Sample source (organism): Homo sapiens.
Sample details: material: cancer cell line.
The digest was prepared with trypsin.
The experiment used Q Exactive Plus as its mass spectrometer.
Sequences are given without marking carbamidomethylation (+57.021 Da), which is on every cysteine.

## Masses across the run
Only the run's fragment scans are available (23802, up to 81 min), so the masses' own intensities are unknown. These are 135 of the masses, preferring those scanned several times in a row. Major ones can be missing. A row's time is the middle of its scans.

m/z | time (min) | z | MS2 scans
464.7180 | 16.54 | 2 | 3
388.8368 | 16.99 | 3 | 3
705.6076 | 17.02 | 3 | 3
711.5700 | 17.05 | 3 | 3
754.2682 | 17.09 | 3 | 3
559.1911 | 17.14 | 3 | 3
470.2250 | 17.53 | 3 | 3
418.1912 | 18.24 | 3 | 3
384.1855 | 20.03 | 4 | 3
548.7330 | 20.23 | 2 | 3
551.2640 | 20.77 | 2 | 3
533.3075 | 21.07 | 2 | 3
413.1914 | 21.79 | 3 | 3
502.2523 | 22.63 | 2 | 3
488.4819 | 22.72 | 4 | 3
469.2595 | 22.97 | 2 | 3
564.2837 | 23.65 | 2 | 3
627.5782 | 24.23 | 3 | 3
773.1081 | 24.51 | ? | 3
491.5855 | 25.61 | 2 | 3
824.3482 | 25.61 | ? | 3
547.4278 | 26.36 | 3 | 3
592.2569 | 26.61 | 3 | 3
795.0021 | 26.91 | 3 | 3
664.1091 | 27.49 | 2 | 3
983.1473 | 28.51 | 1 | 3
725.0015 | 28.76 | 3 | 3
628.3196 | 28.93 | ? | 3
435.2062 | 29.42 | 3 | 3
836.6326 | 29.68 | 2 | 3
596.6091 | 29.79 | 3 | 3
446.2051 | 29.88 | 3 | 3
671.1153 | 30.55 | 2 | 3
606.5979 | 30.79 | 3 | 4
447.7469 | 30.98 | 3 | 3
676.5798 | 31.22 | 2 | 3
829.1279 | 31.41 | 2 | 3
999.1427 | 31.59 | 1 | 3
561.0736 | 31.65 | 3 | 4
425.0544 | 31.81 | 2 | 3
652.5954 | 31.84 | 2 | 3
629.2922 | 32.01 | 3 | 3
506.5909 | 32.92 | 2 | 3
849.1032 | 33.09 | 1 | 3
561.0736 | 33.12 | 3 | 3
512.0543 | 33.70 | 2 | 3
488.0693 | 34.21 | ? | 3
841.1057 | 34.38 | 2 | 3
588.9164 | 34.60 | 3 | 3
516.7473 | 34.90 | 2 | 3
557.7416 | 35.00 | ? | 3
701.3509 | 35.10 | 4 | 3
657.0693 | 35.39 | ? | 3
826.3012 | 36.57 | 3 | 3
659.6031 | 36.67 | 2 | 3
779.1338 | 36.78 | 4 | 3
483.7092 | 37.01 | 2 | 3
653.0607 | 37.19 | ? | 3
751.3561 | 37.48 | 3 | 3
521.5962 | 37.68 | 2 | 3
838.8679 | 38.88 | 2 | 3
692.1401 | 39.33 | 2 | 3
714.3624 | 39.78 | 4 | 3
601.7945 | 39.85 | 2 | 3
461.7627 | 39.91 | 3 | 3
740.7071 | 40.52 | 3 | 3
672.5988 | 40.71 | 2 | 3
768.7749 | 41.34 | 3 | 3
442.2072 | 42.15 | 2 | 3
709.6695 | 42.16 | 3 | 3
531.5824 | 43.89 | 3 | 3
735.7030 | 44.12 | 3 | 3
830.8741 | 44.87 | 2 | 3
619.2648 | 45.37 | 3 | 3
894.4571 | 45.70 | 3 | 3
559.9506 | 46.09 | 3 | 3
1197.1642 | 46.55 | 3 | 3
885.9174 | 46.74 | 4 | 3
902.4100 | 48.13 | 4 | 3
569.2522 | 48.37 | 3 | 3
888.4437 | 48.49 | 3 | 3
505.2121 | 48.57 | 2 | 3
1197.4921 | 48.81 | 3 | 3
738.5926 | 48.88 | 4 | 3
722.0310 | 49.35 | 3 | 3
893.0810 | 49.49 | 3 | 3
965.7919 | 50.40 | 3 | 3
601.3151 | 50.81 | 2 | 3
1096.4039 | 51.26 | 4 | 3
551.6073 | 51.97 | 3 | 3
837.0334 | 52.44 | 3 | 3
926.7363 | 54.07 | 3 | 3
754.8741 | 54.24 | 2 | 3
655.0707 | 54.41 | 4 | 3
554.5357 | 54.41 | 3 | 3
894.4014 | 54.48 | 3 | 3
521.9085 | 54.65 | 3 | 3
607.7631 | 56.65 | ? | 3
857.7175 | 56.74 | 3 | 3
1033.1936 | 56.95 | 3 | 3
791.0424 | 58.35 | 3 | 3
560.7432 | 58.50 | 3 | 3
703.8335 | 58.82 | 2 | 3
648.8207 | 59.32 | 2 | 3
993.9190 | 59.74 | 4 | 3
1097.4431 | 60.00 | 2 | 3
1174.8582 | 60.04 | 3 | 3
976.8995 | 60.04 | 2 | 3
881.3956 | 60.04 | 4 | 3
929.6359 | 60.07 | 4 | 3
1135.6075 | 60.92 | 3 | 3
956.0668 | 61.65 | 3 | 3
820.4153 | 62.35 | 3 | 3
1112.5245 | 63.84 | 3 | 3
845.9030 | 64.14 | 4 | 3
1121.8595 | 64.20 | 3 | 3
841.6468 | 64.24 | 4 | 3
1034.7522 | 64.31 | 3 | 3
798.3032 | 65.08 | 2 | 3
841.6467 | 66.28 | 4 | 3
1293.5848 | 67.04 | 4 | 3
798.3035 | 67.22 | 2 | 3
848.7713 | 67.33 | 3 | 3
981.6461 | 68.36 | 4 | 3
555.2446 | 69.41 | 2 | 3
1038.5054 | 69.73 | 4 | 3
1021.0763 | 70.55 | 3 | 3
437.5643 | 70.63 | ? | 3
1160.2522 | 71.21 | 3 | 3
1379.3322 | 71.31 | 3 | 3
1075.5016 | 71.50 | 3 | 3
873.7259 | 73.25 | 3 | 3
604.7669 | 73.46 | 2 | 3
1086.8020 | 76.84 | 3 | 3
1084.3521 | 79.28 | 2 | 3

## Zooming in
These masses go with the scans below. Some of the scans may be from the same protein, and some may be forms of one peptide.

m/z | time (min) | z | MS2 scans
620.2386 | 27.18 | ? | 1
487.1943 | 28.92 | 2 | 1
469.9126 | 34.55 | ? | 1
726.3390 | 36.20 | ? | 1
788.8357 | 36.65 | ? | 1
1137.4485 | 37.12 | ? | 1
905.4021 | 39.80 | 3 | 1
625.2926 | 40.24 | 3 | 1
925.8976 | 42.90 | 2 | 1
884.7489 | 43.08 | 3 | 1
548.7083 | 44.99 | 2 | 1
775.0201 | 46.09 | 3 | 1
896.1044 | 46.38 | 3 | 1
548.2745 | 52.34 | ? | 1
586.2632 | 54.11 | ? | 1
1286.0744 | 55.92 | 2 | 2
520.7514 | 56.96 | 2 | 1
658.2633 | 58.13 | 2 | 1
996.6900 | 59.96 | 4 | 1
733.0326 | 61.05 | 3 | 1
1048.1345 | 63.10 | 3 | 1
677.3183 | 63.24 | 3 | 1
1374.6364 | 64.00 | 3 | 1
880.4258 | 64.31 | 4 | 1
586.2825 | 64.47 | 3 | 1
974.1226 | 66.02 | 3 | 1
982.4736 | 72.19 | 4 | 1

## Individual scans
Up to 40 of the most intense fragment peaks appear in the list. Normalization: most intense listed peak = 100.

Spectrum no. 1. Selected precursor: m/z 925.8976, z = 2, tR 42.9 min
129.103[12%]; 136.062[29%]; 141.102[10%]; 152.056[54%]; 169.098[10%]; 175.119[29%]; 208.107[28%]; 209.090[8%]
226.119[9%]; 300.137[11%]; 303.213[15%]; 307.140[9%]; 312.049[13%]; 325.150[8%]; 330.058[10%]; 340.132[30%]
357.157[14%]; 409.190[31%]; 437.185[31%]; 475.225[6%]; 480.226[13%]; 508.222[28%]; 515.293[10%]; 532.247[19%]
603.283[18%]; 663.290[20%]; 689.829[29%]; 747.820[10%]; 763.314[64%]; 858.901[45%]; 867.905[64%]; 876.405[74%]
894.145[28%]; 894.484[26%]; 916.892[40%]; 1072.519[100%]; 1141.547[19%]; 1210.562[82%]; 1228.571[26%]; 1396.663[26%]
Best hit: QPMPASS[Phospho]PVICAGGQDR [very high, 98%]
Interpreted peaks: 141.10 -> internal-PA-CO | 169.10 -> internal-PA | 175.12 -> y1 | 208.11 -> b2-H2O | 209.09 -> b2-NH3 | 226.12 -> b2 | 300.14 -> internal-MPA | 340.13 -> b3-NH3 | 357.16 -> b3 | 437.19 -> b4-NH3 | 475.23 -> y4 | 508.22 -> b5-NH3 | 532.25 -> y5 | 603.28 -> y6 | 747.82 -> y14++ | 763.31 -> y7 | 876.41 -> y8 | 916.89 -> prec-H2O++ | 1072.52 -> y10 | 1141.55 -> y11-H3PO4 | 1228.57 -> y12-H3PO4 | 1396.66 -> y14-H3PO4

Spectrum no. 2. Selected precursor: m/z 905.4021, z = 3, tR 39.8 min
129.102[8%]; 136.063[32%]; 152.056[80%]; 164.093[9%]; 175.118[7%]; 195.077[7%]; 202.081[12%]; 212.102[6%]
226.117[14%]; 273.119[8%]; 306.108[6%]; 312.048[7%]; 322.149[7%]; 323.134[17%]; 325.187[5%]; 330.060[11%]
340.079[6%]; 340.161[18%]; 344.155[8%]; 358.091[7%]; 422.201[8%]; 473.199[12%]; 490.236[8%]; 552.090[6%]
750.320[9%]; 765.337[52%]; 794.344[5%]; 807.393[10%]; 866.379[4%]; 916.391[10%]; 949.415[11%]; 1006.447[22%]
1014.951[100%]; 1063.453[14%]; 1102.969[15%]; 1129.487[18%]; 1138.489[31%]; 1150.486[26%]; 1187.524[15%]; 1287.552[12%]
Best hit: NPQVASTWNEVNSHSNAQCVSNN[Deamidated]R [low, 55%]; or NPQVASTWNEVNSHSNAQ[Deamidated]CVSNNR [very low, 15%]; or NPQVASTWNEVNSHSNAQCVSN[Deamidated]NR [very low, 10%]
The site of the modification is ambiguous.
Interpreted peaks, assuming the first: 175.12 -> y1 | 195.08 -> b2-NH3 | 212.10 -> b2 | 273.12 -> y2-NH3 | 322.15 -> b3-H2O | 323.13 -> b3-NH3 | 325.19 -> internal-PQV | 340.16 -> b3 | 422.20 -> b4-NH3 | 750.32 -> y6 | 794.34 -> y14++ | 949.42 -> y8 | 1063.45 -> y9 | 1102.97 -> y19++ | 1129.49 -> y20-H2O++ | 1138.49 -> y20++ | 1150.49 -> y10 | 1287.55 -> y11

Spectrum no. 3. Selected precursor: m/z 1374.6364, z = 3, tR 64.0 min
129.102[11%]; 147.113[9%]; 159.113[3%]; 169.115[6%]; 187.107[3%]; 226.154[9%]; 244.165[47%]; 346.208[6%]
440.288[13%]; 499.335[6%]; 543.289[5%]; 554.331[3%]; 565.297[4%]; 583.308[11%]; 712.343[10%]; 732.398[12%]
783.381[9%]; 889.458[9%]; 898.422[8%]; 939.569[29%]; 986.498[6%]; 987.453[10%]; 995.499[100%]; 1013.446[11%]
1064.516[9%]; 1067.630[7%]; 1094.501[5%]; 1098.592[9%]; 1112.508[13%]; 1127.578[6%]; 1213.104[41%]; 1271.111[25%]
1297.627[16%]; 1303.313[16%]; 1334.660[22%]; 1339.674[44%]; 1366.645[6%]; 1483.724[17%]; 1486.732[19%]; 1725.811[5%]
Best hit: SVVS[Phospho]DLEADDVKGSVPLSSS[Phospho]PPATHFPDETEITNPVPK [very low, 35%]; or S[Phospho]VVSDLEADDVKGSVPLSSS[Phospho]PPATHFPDETEITNPVPK [very low, 25%]; or SVVS[Phospho]DLEADDVKGSVPLS[Phospho]SSPPATHFPDETEITNPVPK [very low, 10%]; or S[Phospho]VVSDLEADDVKGSVPLS[Phospho]SSPPATHFPDETEITNPVPK [very low, 5%]
The site of the modification is ambiguous.
Interpreted peaks, assuming the first: 129.10 -> y1-H2O | 147.11 -> y1 | 159.11 -> a2 | 187.11 -> b2 | 226.15 -> y2-H2O | 244.17 -> y2 | 440.29 -> y4 | 554.33 -> y5 | 583.31 -> b6-H3PO4 | 712.34 -> b7-H3PO4 | 783.38 -> b8-H3PO4 | 898.42 -> b9-H3PO4 | 986.50 -> y18-H2O++ | 995.50 -> y18++ | 1013.45 -> b10-H3PO4 | 1112.51 -> b11-H3PO4 | 1271.11 -> y23++ | 1297.63 -> b13-H3PO4 | 1339.67 -> y12 | 1483.72 -> b15-H3PO4 | 1486.73 -> y13

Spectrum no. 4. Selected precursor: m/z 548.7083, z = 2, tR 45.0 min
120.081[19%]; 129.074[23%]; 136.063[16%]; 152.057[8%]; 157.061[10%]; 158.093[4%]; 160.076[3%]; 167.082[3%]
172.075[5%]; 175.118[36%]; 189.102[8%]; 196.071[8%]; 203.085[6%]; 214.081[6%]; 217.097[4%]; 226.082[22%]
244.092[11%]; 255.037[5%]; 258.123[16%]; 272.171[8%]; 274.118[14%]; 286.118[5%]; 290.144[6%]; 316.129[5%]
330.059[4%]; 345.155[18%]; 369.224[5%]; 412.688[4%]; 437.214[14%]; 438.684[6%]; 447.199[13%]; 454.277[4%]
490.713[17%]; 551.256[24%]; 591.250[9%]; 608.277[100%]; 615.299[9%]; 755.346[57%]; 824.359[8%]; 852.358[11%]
Best hit: SS[Phospho]SFGNFDR [moderate, 65%]; or S[Phospho]SSFGNFDR [very low, 20%]; or SSS[Phospho]FGNFDR [very low, 15%]
The site of the modification is ambiguous.
Interpreted peaks, assuming the first: 120.08 -> immonium F | 157.06 -> b2-H3PO4 | 158.09 -> y1-NH3 | 175.12 -> y1 | 244.09 -> b3-H3PO4 | 255.04 -> b2 | 290.14 -> y2 | 412.69 -> y7-H2O++ | 437.21 -> y3 | 551.26 -> y4 | 591.25 -> y5-NH3 | 608.28 -> y5 | 755.35 -> y6 | 824.36 -> y7-H2O

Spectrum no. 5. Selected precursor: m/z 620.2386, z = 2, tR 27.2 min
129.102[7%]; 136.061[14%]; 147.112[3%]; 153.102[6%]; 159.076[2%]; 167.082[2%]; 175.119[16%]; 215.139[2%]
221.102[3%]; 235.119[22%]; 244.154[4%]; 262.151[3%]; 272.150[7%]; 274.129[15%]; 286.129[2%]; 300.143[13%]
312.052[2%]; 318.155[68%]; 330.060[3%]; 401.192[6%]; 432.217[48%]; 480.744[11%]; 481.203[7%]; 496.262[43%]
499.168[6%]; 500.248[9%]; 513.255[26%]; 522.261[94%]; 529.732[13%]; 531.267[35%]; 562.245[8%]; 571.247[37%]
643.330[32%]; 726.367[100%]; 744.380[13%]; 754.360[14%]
Best hit: T[Phospho]PHT[Phospho]FPHSR [very high, 99%]
Interpreted peaks: 175.12 -> y1 | 235.12 -> internal-PH | 262.15 -> y2 | 318.16 -> b3-H3PO4 | 432.22 -> y7-H3PO4++ | 480.74 -> y8-H3PO4++ | 481.20 -> y7++ | 496.26 -> y4 | 499.17 -> b4-H3PO4 | 529.73 -> y8++ | 571.25 -> prec-H3PO4++ | 643.33 -> y5 | 726.37 -> y6-H3PO4

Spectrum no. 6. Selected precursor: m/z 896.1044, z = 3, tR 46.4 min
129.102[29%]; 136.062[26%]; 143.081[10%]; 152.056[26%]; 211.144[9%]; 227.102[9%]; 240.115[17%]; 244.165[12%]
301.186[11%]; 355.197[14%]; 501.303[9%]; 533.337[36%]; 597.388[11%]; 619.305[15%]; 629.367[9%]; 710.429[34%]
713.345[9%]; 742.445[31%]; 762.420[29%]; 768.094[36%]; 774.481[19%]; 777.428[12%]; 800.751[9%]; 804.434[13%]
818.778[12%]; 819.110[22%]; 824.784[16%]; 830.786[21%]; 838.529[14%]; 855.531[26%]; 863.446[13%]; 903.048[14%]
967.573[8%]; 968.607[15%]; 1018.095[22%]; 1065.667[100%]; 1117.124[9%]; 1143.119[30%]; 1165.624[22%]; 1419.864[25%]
Best hit: T[Phospho]SSS[Phospho]ETEEKKPEKPLILQSLGPK [very low, 30%]; or TS[Phospho]SS[Phospho]ETEEKKPEKPLILQSLGPK [very low, 20%]; or TSS[Phospho]S[Phospho]ETEEKKPEKPLILQSLGPK [very low, 20%]; or T[Phospho]S[Phospho]SSETEEKKPEKPLILQSLGPK [very low, 10%]
The site of the modification is ambiguous.
Interpreted peaks, assuming the first: 129.10 -> y1-H2O | 211.14 -> internal-PL | 227.10 -> internal-PE | 244.17 -> y2 | 301.19 -> y3 | 355.20 -> internal-KPE | 501.30 -> y5 | 533.34 -> y10++ | 597.39 -> y11++ | 629.37 -> y6 | 710.43 -> y13++ | 742.45 -> y7 | 774.48 -> y14++ | 838.53 -> y15++ | 855.53 -> y8 | 863.45 -> prec-H3PO4+++ | 903.05 -> y16++ | 967.57 -> y17++ | 968.61 -> y9 | 1018.10 -> y18++ | 1065.67 -> y10 | 1117.12 -> y20-H3PO4++ | 1419.86 -> y13

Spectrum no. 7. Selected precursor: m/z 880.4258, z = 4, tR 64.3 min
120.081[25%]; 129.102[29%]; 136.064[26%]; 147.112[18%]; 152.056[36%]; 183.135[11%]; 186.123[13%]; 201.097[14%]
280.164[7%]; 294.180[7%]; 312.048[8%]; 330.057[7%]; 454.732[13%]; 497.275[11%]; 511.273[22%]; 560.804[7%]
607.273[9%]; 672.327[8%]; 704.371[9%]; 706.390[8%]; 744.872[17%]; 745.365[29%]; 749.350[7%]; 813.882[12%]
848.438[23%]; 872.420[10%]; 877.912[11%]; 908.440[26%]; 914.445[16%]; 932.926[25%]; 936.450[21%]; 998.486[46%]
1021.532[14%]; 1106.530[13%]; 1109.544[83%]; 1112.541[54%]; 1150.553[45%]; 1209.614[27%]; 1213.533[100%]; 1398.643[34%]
Best hit: LS[Phospho]GSARPQELVGTFIQQEVGKPEDEASGSFFK [low, 45%]; or LSGS[Phospho]ARPQELVGTFIQQEVGKPEDEASGSFFK [low, 45%]
The site of the modification is ambiguous.
Interpreted peaks, assuming the first: 120.08 -> immonium F | 129.10 -> y1-H2O | 147.11 -> y1 | 186.12 -> internal-GK | 294.18 -> y2 | 454.73 -> b9-H3PO4++ | 511.27 -> b10-H3PO4++ | 560.80 -> b11-H3PO4++ | 607.27 -> y11++ | 672.33 -> y6 | 749.35 -> y14++ | 813.88 -> y15++ | 872.42 -> y8 | 877.91 -> y16++ | 932.93 -> y17-H2O++ | 998.49 -> y18++ | 1021.53 -> b10-H3PO4 | 1213.53 -> y11 | 1398.64 -> y13

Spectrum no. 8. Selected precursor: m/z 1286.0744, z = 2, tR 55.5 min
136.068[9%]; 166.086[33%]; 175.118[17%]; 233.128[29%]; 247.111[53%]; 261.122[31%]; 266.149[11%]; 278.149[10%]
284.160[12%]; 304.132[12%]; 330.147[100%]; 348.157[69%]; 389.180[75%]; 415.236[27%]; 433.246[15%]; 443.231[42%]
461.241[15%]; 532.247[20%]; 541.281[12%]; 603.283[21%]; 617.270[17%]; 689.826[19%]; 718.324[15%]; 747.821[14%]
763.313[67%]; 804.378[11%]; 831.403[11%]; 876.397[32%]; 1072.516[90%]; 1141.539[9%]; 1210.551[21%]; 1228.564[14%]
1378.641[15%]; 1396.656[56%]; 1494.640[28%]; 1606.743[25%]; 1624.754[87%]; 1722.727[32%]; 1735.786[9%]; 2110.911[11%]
Against scan 1, the neutral mass is about 720.35 Da heavier. Recurring here: scan 1's y1, y5, y6, y7, y8, y10 and y14++.
Best hit: VM[Oxidation]TIPYQPMPASS[Phospho]PVICAGGQDR [high, 95%]
Interpreted peaks: 175.12 -> y1 | 233.13 -> internal-PY-CO | 247.11 -> b2 | 261.12 -> internal-PY | 284.16 -> b3-CH4SO | 330.15 -> b3-H2O | 348.16 -> b3 | 389.18 -> internal-PYQ | 433.25 -> a4 | 443.23 -> b4-H2O | 461.24 -> b4 | 532.25 -> y5 | 541.28 -> internal-PVICA | 603.28 -> y6 | 617.27 -> internal-PYQPM | 747.82 -> y14++ | 763.31 -> y7 | 831.40 -> b7-H2O | 876.40 -> y8 | 1072.52 -> y10 | 1141.54 -> y11-H3PO4 | 1228.56 -> b11-NH3 | 1396.66 -> y14-H3PO4 | 1494.64 -> y14 | 1624.75 -> y16-H3PO4 | 1722.73 -> y16 | 2110.91 -> y19

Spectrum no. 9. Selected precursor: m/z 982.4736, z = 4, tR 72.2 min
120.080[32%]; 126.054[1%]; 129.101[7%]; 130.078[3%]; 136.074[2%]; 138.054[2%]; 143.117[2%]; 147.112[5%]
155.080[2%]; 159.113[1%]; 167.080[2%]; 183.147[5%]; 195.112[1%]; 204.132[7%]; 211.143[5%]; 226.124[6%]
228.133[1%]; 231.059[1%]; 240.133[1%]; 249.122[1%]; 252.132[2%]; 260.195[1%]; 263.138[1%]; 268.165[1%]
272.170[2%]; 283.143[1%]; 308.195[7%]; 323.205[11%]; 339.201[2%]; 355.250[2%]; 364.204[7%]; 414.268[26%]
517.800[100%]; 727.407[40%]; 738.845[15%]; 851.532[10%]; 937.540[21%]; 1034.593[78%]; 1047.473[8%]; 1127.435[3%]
Best hit: unidentified

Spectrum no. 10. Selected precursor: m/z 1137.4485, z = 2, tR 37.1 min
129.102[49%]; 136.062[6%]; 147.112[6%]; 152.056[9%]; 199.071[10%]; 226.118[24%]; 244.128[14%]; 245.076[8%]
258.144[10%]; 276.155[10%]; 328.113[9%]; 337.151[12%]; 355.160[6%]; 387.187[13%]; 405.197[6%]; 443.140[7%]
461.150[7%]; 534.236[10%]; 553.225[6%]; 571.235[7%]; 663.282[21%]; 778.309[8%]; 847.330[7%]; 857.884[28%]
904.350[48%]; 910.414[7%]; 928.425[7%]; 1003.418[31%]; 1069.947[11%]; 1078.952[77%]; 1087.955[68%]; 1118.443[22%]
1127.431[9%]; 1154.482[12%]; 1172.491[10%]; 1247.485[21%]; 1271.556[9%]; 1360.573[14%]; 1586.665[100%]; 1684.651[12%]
Best hit: ESEDKPEIEDVGS[Phospho]DEEEEK isolated at M+1 [high, 90%]
Interpreted peaks: 129.10 -> y1-H2O | 147.11 -> y1 | 199.07 -> b2-H2O | 244.13 -> internal-DK | 245.08 -> internal-ED | 258.14 -> y2-H2O | 276.16 -> y2 | 328.11 -> b3-H2O | 387.19 -> y3-H2O | 405.20 -> y3 | 443.14 -> b4-H2O | 461.15 -> b4 | 534.24 -> y4 | 571.24 -> b5-H2O | 663.28 -> y5 | 778.31 -> y6 | 847.33 -> y7-H3PO4 | 857.88 -> y15-H3PO4++ | 904.35 -> y8-H3PO4 | 910.41 -> b8-H2O | 928.43 -> b8 | 1003.42 -> y9-H3PO4 | 1087.96 -> prec-H3PO4++ | 1118.44 -> y10-H3PO4 | 1154.48 -> b10-H2O | 1172.49 -> b10 | 1247.49 -> y11-H3PO4 | 1271.56 -> b11 | 1360.57 -> y12-H3PO4 | 1586.67 -> y14-H3PO4 | 1684.65 -> y14

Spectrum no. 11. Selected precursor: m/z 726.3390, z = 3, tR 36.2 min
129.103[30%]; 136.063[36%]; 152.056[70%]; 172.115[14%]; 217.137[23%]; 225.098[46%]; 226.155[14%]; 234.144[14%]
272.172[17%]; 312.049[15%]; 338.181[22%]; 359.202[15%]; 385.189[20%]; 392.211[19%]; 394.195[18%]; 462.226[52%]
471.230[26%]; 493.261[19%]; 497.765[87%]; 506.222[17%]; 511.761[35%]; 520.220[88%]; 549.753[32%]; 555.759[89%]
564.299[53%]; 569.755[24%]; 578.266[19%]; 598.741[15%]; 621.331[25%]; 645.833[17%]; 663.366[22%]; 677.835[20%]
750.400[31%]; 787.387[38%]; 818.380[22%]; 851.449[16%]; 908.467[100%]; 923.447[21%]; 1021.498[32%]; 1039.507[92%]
Best hit: SHLVHGSS[Phospho]PGVMGTSVATSASK [moderate, 80%]; or SHLVHGS[Phospho]SPGVMGTSVATSASK [very low, 15%]
The site of the modification is ambiguous.
Interpreted peaks, assuming the first: 129.10 -> y1-H2O | 225.10 -> b2 | 234.14 -> y2 | 338.18 -> b3 | 385.19 -> internal-PGVM | 392.21 -> y4 | 394.20 -> b8-H3PO4++ | 471.23 -> b10-H3PO4++ | 493.26 -> y5 | 520.22 -> b10++ | 564.30 -> y6 | 569.76 -> b11++ | 663.37 -> y7 | 750.40 -> y8 | 787.39 -> b8-H3PO4 | 851.45 -> y9 | 908.47 -> y10 | 923.45 -> b20-H3PO4++ | 1021.50 -> y11-H2O | 1039.51 -> y11

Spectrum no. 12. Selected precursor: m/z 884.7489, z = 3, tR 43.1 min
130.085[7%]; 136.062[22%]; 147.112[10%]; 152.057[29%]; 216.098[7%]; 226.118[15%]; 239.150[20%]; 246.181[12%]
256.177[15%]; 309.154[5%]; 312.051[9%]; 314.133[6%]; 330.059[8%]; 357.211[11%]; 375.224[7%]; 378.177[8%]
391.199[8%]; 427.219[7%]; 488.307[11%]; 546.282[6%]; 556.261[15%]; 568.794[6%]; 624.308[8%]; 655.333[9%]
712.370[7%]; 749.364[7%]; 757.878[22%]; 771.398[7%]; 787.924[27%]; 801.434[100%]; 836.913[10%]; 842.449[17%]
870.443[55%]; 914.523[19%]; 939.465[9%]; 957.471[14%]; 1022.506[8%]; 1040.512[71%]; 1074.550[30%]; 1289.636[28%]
Best hit: VRPSTGNSAST[Phospho]PQSQCLPSEIEVK [high, 90%]
Interpreted peaks: 130.09 -> y1-NH3 | 147.11 -> y1 | 216.10 -> internal-QS | 226.12 -> internal-PQ | 239.15 -> b2-NH3 | 246.18 -> y2 | 256.18 -> b2 | 314.13 -> internal-PSE | 357.21 -> y3-H2O | 375.22 -> y3 | 391.20 -> b8-H2O++ | 427.22 -> internal-LPSE | 488.31 -> y4 | 556.26 -> internal-PSEIE | 655.33 -> internal-PSEIEV | 712.37 -> b7 | 749.36 -> y13-NH3++ | 757.88 -> y13++ | 801.43 -> y7 | 842.45 -> a9 | 870.44 -> b9 | 914.52 -> y8 | 939.47 -> b10-H2O | 957.47 -> b10 | 1040.51 -> b11-H3PO4 | 1074.55 -> y9 | 1289.64 -> y11

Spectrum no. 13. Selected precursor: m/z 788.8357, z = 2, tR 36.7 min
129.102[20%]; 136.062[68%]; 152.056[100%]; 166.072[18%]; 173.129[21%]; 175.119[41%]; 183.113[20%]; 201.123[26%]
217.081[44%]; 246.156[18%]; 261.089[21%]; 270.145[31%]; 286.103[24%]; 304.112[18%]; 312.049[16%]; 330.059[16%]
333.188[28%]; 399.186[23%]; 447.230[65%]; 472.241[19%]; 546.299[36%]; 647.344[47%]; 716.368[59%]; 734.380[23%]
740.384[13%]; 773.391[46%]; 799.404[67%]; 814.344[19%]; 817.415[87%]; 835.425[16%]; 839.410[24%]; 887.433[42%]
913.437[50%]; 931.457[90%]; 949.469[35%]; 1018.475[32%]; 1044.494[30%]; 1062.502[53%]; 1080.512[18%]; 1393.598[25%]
Best hit: LSSEMNTS[Phospho]TVNSAR [moderate, 75%]; or LSSEMNT[Phospho]STVNSAR [very low, 10%]; or LSS[Phospho]EMNTSTVNSAR [very low, 10%]
The site of the modification is ambiguous.
Interpreted peaks, assuming the first: 173.13 -> a2 | 175.12 -> y1 | 183.11 -> b2-H2O | 201.12 -> b2 | 217.08 -> internal-SE | 246.16 -> y2 | 261.09 -> internal-EM | 270.15 -> b3-H2O | 286.10 -> internal-SSE-H2O | 304.11 -> internal-SSE | 333.19 -> y3 | 399.19 -> b4-H2O | 447.23 -> y4 | 546.30 -> y5 | 647.34 -> y6 | 716.37 -> y7-H3PO4 | 814.34 -> y7 | 817.42 -> y8-H3PO4 | 931.46 -> y9-H3PO4 | 1062.50 -> y10-H3PO4

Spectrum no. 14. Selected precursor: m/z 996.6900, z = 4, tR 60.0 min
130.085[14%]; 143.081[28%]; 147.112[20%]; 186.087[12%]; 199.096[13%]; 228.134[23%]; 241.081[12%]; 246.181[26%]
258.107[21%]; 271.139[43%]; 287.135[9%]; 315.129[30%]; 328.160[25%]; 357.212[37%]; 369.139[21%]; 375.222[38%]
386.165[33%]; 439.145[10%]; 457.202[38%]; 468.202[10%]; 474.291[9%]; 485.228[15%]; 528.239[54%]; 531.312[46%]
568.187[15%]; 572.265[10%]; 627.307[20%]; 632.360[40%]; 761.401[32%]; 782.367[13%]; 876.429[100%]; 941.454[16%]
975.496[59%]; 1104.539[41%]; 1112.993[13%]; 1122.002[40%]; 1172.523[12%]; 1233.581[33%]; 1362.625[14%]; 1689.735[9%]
Best hit: unknown

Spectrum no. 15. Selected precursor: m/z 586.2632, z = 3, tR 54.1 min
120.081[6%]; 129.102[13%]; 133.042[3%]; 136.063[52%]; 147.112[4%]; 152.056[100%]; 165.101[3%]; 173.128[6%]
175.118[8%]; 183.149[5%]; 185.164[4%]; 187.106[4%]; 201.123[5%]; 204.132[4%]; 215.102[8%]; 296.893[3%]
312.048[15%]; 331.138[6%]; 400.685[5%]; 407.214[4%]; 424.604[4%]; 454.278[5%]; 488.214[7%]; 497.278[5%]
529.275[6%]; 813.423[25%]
Best hit: IPAS[Phospho]QTS[Phospho]VPFDHLGK [low, 45%]; or IPASQT[Phospho]S[Phospho]VPFDHLGK [very low, 25%]; or IPAS[Phospho]QT[Phospho]SVPFDHLGK [very low, 20%]
The site of the modification is ambiguous.
Interpreted peaks, assuming the first: 120.08 -> immonium F | 129.10 -> y1-H2O | 147.11 -> y1 | 183.15 -> a2 | 187.11 -> y2-NH3 | 204.13 -> y2 | 407.21 -> y7++ | 454.28 -> y4 | 813.42 -> y7

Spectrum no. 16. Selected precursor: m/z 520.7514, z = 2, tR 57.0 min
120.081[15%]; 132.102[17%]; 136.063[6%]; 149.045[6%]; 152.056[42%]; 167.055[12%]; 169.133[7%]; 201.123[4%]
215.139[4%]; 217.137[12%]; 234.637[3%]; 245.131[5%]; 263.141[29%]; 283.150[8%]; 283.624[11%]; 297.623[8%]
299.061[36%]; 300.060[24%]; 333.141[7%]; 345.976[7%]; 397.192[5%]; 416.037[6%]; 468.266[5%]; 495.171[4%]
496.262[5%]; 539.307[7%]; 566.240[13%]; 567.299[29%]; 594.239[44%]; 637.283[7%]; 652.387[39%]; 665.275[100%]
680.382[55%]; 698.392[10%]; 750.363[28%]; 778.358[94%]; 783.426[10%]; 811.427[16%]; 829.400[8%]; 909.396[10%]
Best hit: RGS[Phospho]NVALML [very high, 99%]
Interpreted peaks: 132.10 -> y1 | 245.13 -> y2-H2O | 263.14 -> y2 | 283.15 -> b3-H3PO4 | 297.62 -> b5++ | 333.14 -> b6++ | 397.19 -> b4-H3PO4 | 495.17 -> b4 | 496.26 -> b5-H3PO4 | 566.24 -> a5 | 567.30 -> b6-H3PO4 | 594.24 -> b5 | 637.28 -> a6 | 665.28 -> b6 | 680.38 -> b7-H3PO4 | 750.36 -> a7 | 778.36 -> b7 | 811.43 -> b8-H3PO4 | 909.40 -> b8

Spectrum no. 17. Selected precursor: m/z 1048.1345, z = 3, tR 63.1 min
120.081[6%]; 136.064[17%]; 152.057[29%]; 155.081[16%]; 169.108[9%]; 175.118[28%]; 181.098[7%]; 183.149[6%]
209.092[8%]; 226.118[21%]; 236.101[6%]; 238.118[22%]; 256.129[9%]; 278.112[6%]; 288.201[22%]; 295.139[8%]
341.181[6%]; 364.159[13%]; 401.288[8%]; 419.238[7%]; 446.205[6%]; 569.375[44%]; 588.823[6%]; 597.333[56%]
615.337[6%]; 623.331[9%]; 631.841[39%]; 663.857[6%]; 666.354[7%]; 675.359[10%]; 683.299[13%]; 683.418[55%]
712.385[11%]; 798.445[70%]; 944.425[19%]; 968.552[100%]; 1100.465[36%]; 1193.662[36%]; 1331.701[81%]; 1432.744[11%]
Best hit: [Gln->pyro-Glu]-QPPGTQQSHSS[Phospho]PGEITSS[Phospho]PQGLDNPALLR [low, 40%]; or [Gln->pyro-Glu]-QPPGTQQSHS[Phospho]SPGEITSS[Phospho]PQGLDNPALLR [very low, 20%]; or [Gln->pyro-Glu]-QPPGTQQSHSS[Phospho]PGEITS[Phospho]SPQGLDNPALLR [very low, 5%]
The site of the modification is ambiguous.
Interpreted peaks, assuming the first: 155.08 -> internal-PG | 175.12 -> y1 | 181.10 -> a2 | 209.09 -> b2 | 226.12 -> internal-PQ | 238.12 -> internal-PGT-H2O | 256.13 -> internal-PGT | 288.20 -> y2 | 401.29 -> y3 | 446.21 -> b5-H2O | 569.38 -> y5 | 588.82 -> y11-NH3++ | 597.33 -> y11++ | 631.84 -> y12-H3PO4++ | 675.36 -> y13-H3PO4++ | 683.42 -> y6 | 798.45 -> y7 | 944.43 -> b9 | 968.55 -> y9 | 1100.47 -> b11-H3PO4 | 1193.66 -> y11

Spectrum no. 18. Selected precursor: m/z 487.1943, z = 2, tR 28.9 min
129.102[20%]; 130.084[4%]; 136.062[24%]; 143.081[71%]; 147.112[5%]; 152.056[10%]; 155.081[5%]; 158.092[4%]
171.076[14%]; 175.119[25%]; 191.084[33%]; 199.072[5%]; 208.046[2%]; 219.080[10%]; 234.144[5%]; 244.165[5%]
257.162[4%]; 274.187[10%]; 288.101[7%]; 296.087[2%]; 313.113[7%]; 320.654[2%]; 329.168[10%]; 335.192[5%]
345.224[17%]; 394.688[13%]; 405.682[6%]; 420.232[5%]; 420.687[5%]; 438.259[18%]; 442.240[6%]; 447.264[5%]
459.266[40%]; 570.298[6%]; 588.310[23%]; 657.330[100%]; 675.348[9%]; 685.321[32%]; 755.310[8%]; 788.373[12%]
Best hit: SMS[Phospho]ENAVR [very high, 99%]
Interpreted peaks: 158.09 -> y1-NH3 | 175.12 -> y1 | 191.08 -> a2 | 219.08 -> b2 | 257.16 -> y2-NH3 | 274.19 -> y2 | 288.10 -> b3-H3PO4 | 329.17 -> y6-H3PO4++ | 345.22 -> y3 | 394.69 -> y7-H3PO4++ | 442.24 -> y4-NH3 | 459.27 -> y4 | 570.30 -> y5-H2O | 588.31 -> y5 | 657.33 -> y6-H3PO4 | 755.31 -> y6 | 788.37 -> y7-H3PO4

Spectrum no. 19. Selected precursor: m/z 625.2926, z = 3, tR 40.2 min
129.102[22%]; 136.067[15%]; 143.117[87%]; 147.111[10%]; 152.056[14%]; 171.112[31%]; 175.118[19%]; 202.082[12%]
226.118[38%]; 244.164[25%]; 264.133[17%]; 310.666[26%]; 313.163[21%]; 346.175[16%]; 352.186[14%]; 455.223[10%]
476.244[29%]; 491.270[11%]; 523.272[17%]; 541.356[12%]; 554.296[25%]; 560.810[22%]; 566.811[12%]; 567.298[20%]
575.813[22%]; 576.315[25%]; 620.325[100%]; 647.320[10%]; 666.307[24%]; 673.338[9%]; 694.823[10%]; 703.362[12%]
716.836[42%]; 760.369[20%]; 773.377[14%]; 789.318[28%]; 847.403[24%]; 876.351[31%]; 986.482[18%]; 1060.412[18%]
Best hit: LSMPQSAAVSTT[Phospho]PPHNR [moderate, 65%]; or LS[Phospho]MPQSAAVSTTPPHNR [very low, 15%]; or LSMPQS[Phospho]AAVSTTPPHNR [very low, 5%]
The site of the modification is ambiguous.
Interpreted peaks, assuming the first: 175.12 -> y1 | 310.67 -> y5++ | 352.19 -> y6-H3PO4++ | 455.22 -> internal-PQSAA | 523.27 -> y4 | 554.30 -> internal-PQSAAV | 620.33 -> y5 | 703.36 -> y6-H3PO4

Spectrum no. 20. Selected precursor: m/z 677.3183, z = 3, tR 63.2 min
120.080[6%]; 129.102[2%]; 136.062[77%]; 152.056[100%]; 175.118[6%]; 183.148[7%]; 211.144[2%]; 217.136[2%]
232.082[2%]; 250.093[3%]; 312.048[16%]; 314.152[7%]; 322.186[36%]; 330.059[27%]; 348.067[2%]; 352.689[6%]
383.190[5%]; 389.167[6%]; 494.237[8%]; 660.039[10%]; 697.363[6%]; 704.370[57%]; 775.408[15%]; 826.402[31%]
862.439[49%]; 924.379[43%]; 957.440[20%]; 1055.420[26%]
Best hit: SRADLT[Phospho]AEMISAPLGDFR [low, 60%]; or S[Phospho]RADLTAEMISAPLGDFR [low, 40%]
The site of the modification is ambiguous.
Interpreted peaks, assuming the first: 120.08 -> immonium F | 175.12 -> y1 | 183.15 -> internal-PL-CO | 211.14 -> internal-PL | 322.19 -> y2 | 352.69 -> y6++ | 383.19 -> internal-PLGD | 389.17 -> b7-H2O++ | 494.24 -> y4 | 697.36 -> b7-H3PO4 | 704.37 -> y6 | 775.41 -> y7 | 826.40 -> b8-H3PO4 | 862.44 -> y8 | 924.38 -> b8 | 957.44 -> b9-H3PO4 | 1055.42 -> b9

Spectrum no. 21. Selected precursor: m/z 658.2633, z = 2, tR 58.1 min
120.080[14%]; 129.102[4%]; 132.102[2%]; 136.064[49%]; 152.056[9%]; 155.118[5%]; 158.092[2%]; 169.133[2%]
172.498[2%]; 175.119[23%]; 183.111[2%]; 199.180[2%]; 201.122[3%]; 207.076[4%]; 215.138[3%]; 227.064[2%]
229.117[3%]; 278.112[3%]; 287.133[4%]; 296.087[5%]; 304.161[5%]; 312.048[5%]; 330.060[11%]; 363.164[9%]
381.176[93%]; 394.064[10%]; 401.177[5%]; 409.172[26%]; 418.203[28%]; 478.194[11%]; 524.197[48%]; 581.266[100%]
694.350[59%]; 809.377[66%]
Best hit: [Gln->pyro-Glu]-QDS[Phospho]LDIYNER [very high, 99%]
Interpreted peaks: 158.09 -> y1-NH3 | 175.12 -> y1 | 201.12 -> internal-LD-CO | 227.06 -> b2 | 229.12 -> internal-LD | 278.11 -> internal-YN | 287.13 -> y2-NH3 | 296.09 -> b3-H3PO4 | 304.16 -> y2 | 394.06 -> b3 | 401.18 -> y3-NH3 | 409.17 -> b4-H3PO4 | 418.20 -> y3 | 524.20 -> b5-H3PO4 | 581.27 -> y4 | 694.35 -> y5 | 809.38 -> y6

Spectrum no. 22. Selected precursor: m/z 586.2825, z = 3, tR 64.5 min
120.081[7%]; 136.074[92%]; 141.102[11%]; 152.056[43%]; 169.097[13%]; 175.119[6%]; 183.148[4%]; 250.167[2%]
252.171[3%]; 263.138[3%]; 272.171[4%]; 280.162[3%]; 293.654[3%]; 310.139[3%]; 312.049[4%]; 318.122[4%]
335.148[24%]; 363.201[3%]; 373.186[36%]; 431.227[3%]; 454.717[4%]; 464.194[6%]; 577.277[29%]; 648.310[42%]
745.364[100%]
Best hit: ATSPLVS[Phospho]LYPALECR [low, 60%]; or ATS[Phospho]PLVSLYPALECR [very low, 30%]; or AT[Phospho]SPLVSLYPALECR [very low, 10%]
The site of the modification is ambiguous.
Interpreted peaks, assuming the first: 136.07 -> immonium Y | 141.10 -> internal-PA-CO | 169.10 -> internal-PA | 175.12 -> y1 | 318.12 -> y2-NH3 | 335.15 -> y2 | 373.19 -> y6++ | 454.72 -> y7++ | 464.19 -> y3 | 577.28 -> y4 | 648.31 -> y5 | 745.36 -> y6

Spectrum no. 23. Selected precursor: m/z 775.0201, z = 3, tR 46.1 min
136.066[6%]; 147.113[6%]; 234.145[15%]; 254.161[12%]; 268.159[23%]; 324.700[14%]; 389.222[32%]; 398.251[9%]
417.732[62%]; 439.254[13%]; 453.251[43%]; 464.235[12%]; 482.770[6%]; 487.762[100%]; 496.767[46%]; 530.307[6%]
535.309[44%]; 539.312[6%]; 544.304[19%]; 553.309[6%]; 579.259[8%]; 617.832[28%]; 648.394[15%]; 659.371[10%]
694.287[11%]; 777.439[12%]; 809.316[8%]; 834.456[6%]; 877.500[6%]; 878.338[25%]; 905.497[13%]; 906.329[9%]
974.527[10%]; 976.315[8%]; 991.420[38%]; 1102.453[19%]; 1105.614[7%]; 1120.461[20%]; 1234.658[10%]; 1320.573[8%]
Best hit: RQLHLEGASLELS[Phospho]DDDTESK [very high, 99%]
Interpreted peaks: 147.11 -> y1 | 234.15 -> y2 | 268.16 -> b4++ | 324.70 -> b5++ | 389.22 -> b6++ | 398.25 -> b3 | 417.73 -> b7++ | 453.25 -> b8++ | 464.24 -> y4 | 487.76 -> b9-H2O++ | 496.77 -> b9++ | 535.31 -> b4 | 544.30 -> b10-H2O++ | 553.31 -> b10++ | 579.26 -> y5 | 617.83 -> b11++ | 648.39 -> b5 | 694.29 -> y6 | 777.44 -> b6 | 809.32 -> y7 | 834.46 -> b7 | 877.50 -> a8 | 878.34 -> y8-H3PO4 | 905.50 -> b8 | 976.32 -> y8 | 991.42 -> y9-H3PO4 | 1105.61 -> b10 | 1120.46 -> y10-H3PO4 | 1234.66 -> b11 | 1320.57 -> y12-H3PO4

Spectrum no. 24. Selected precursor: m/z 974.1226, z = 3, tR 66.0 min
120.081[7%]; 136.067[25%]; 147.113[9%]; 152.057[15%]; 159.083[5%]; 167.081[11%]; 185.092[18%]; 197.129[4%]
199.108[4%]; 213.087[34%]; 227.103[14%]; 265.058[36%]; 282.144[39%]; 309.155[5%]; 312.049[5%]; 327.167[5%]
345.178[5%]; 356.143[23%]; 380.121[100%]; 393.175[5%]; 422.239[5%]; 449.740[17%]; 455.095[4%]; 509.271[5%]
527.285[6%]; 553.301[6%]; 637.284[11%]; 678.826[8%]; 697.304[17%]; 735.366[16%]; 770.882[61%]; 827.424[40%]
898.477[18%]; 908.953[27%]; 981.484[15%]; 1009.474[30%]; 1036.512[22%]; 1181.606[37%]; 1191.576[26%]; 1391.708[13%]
Best hit: TAEQYQFLHHTLALYAGQLPEEPS[Phospho]P [high, 90%]
Interpreted peaks: 120.08 -> immonium F | 185.09 -> y2-H3PO4 | 199.11 -> internal-PE-CO | 227.10 -> internal-PE | 265.06 -> y2-H2O | 282.14 -> y3-H3PO4 | 356.14 -> internal-PEE | 380.12 -> y3 | 637.28 -> y6-H3PO4 | 678.83 -> b11++ | 735.37 -> b12++ | 770.88 -> b13++ | 827.42 -> b14++ | 908.95 -> b15++ | 981.48 -> b8

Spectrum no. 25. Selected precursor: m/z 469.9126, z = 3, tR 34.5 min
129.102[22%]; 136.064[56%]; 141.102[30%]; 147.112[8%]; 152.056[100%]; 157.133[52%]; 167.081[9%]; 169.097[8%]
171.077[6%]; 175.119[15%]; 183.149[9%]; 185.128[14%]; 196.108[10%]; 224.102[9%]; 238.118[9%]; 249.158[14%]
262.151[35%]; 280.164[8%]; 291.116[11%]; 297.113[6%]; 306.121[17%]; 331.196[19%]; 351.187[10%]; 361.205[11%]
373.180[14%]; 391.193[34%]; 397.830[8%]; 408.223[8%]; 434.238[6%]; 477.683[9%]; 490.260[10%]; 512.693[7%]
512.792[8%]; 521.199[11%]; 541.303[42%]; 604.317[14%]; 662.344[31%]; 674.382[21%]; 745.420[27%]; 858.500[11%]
Best hit: AITS[Phospho]PLAAGSKPSK [very high, 98%]
Interpreted peaks: 129.10 -> y1-H2O | 147.11 -> y1 | 157.13 -> a2 | 185.13 -> b2 | 331.20 -> y3 | 512.79 -> y11-H3PO4++ | 674.38 -> y7 | 745.42 -> y8 | 858.50 -> y9

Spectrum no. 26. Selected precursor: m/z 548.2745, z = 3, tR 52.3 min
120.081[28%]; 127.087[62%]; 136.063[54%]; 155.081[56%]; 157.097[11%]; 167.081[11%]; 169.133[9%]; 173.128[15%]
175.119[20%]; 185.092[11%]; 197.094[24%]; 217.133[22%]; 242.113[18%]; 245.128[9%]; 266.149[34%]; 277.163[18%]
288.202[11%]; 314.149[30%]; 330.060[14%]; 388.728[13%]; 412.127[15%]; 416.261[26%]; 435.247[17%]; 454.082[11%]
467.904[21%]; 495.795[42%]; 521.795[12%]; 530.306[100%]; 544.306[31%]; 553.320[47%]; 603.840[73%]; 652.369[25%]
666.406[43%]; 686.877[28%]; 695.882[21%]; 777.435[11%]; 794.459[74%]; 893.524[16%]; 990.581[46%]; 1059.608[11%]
Best hit: GPSPFS[Phospho]PVQLHQLR [very high, 99%]
Interpreted peaks: 120.08 -> immonium F | 127.09 -> a2 | 155.08 -> b2 | 157.10 -> internal-PS-CO | 167.08 -> internal-PS-H2O | 175.12 -> y1 | 185.09 -> internal-PS | 217.13 -> internal-PF-CO | 242.11 -> b3 | 245.13 -> internal-PF | 277.16 -> y4++ | 288.20 -> y2 | 412.13 -> internal-PFS[Phospho] | 416.26 -> y3 | 467.90 -> y11+++ | 495.80 -> y8++ | 530.31 -> y9-H3PO4++ | 553.32 -> y4 | 603.84 -> y10-H3PO4++ | 652.37 -> y11-H3PO4++ | 666.41 -> y5 | 695.88 -> y12-H3PO4++ | 777.44 -> y6-NH3 | 794.46 -> y6 | 893.52 -> y7 | 990.58 -> y8 | 1059.61 -> y9-H3PO4

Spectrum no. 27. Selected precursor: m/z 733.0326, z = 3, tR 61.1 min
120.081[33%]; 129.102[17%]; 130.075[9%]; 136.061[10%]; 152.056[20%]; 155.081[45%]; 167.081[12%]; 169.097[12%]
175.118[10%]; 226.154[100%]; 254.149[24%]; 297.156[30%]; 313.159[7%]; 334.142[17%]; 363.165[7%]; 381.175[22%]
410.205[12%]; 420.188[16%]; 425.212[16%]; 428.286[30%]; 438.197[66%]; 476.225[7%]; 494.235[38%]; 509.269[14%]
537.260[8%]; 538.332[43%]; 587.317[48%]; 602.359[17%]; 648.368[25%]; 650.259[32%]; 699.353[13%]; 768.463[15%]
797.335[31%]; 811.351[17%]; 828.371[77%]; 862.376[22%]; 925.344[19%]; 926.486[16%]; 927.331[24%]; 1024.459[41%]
Best hit: RSS[Phospho]PAAFINPPIGTVT[Phospho]PALK [low, 50%]; or RSS[Phospho]PAAFINPPIGT[Phospho]VTPALK [very low, 20%]; or RS[Phospho]SPAAFINPPIGTVT[Phospho]PALK [very low, 10%]
The site of the modification is ambiguous.
Interpreted peaks, assuming the first: 120.08 -> immonium F | 129.10 -> y1-H2O | 313.16 -> b3-H3PO4 | 425.21 -> y8-NH3++ | 428.29 -> y4 | 538.33 -> y11-H3PO4++ | 587.32 -> y11++ | 650.26 -> b6 | 699.35 -> b7-H3PO4 | 768.46 -> y8-H3PO4 | 797.34 -> b7 | 926.49 -> b9-H3PO4 | 1024.46 -> b9

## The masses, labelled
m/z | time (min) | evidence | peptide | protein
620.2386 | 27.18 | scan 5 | T[Phospho]PHT[Phospho]FPHSR | PCM1
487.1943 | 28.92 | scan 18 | SMS[Phospho]ENAVR | MFF (or a close relative)
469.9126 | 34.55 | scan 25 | AITS[Phospho]PLAAGSKPSK | HMGXB4
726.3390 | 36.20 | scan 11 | SHLVHGSS[Phospho]PGVMGTSVATSASK (site uncertain) | NUP214
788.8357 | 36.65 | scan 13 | LSSEMNTS[Phospho]TVNSAR (site uncertain) | LMNB1
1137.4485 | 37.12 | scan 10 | ESEDKPEIEDVGS[Phospho]DEEEEK isolated at M+1 | HSP90AA1
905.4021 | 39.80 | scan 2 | NPQVASTWNEVNSHSNAQCVSNN[Deamidated]R (uncertain) | PCM1, if the peptide is right
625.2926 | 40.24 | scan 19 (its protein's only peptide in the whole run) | LSMPQSAAVSTT[Phospho]PPHNR (site uncertain) | RALGAPB (rests on one peptide)
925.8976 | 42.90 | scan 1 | QPMPASS[Phospho]PVICAGGQDR | PCBP1
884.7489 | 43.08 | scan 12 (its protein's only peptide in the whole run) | VRPSTGNSAST[Phospho]PQSQCLPSEIEVK | ANAPC7 (rests on one peptide)
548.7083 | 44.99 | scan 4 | SS[Phospho]SFGNFDR (site uncertain) | SAMSN1
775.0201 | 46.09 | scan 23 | RQLHLEGASLELS[Phospho]DDDTESK | MYH10
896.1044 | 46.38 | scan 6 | T[Phospho]SSS[Phospho]ETEEKKPEKPLILQSLGPK (site uncertain) | CD2AP
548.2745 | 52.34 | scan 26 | GPSPFS[Phospho]PVQLHQLR | SMARCA2
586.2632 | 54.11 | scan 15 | IPAS[Phospho]QTS[Phospho]VPFDHLGK (site uncertain) | CSNK1E
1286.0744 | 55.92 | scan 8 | VM[Oxidation]TIPYQPMPASS[Phospho]PVICAGGQDR | PCBP1
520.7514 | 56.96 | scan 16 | RGS[Phospho]NVALML | PTPN7
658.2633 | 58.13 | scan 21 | [Gln->pyro-Glu]-QDS[Phospho]LDIYNER | STRIP2
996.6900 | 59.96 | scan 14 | no label | -
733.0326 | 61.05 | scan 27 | RSS[Phospho]PAAFINPPIGTVT[Phospho]PALK (site uncertain) | POLDIP3
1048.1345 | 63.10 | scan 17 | [Gln->pyro-Glu]-QPPGTQQSHSS[Phospho]PGEITSS[Phospho]PQGLDNPALLR (only a guess) | DDI2, if the peptide is right
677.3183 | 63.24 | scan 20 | SRADLT[Phospho]AEMISAPLGDFR (site uncertain) | CDC42EP4
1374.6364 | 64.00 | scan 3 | SVVS[Phospho]DLEADDVKGSVPLSSS[Phospho]PPATHFPDETEITNPVPK (only a guess) | TOP2A, if the peptide is right
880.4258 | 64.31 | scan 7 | LS[Phospho]GSARPQELVGTFIQQEVGKPEDEASGSFFK (site uncertain) | SEC16A
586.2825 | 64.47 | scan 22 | ATSPLVS[Phospho]LYPALECR (site uncertain) | OTUD5
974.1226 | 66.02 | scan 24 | TAEQYQFLHHTLALYAGQLPEEPS[Phospho]P | PTPN7
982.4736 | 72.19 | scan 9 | no label | -

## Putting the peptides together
- Scans 1 and 8: 2 peptides of Poly(rC)-binding protein 1 (PCBP1, Q15365). These scans cover residues 178-200 of its 356 residues.
- Scans 16 and 24: 2 peptides of Tyrosine-protein phosphatase non-receptor type 7 (PTPN7, P35236). These scans cover residues 42-50 and 336-360 of its 360 residues.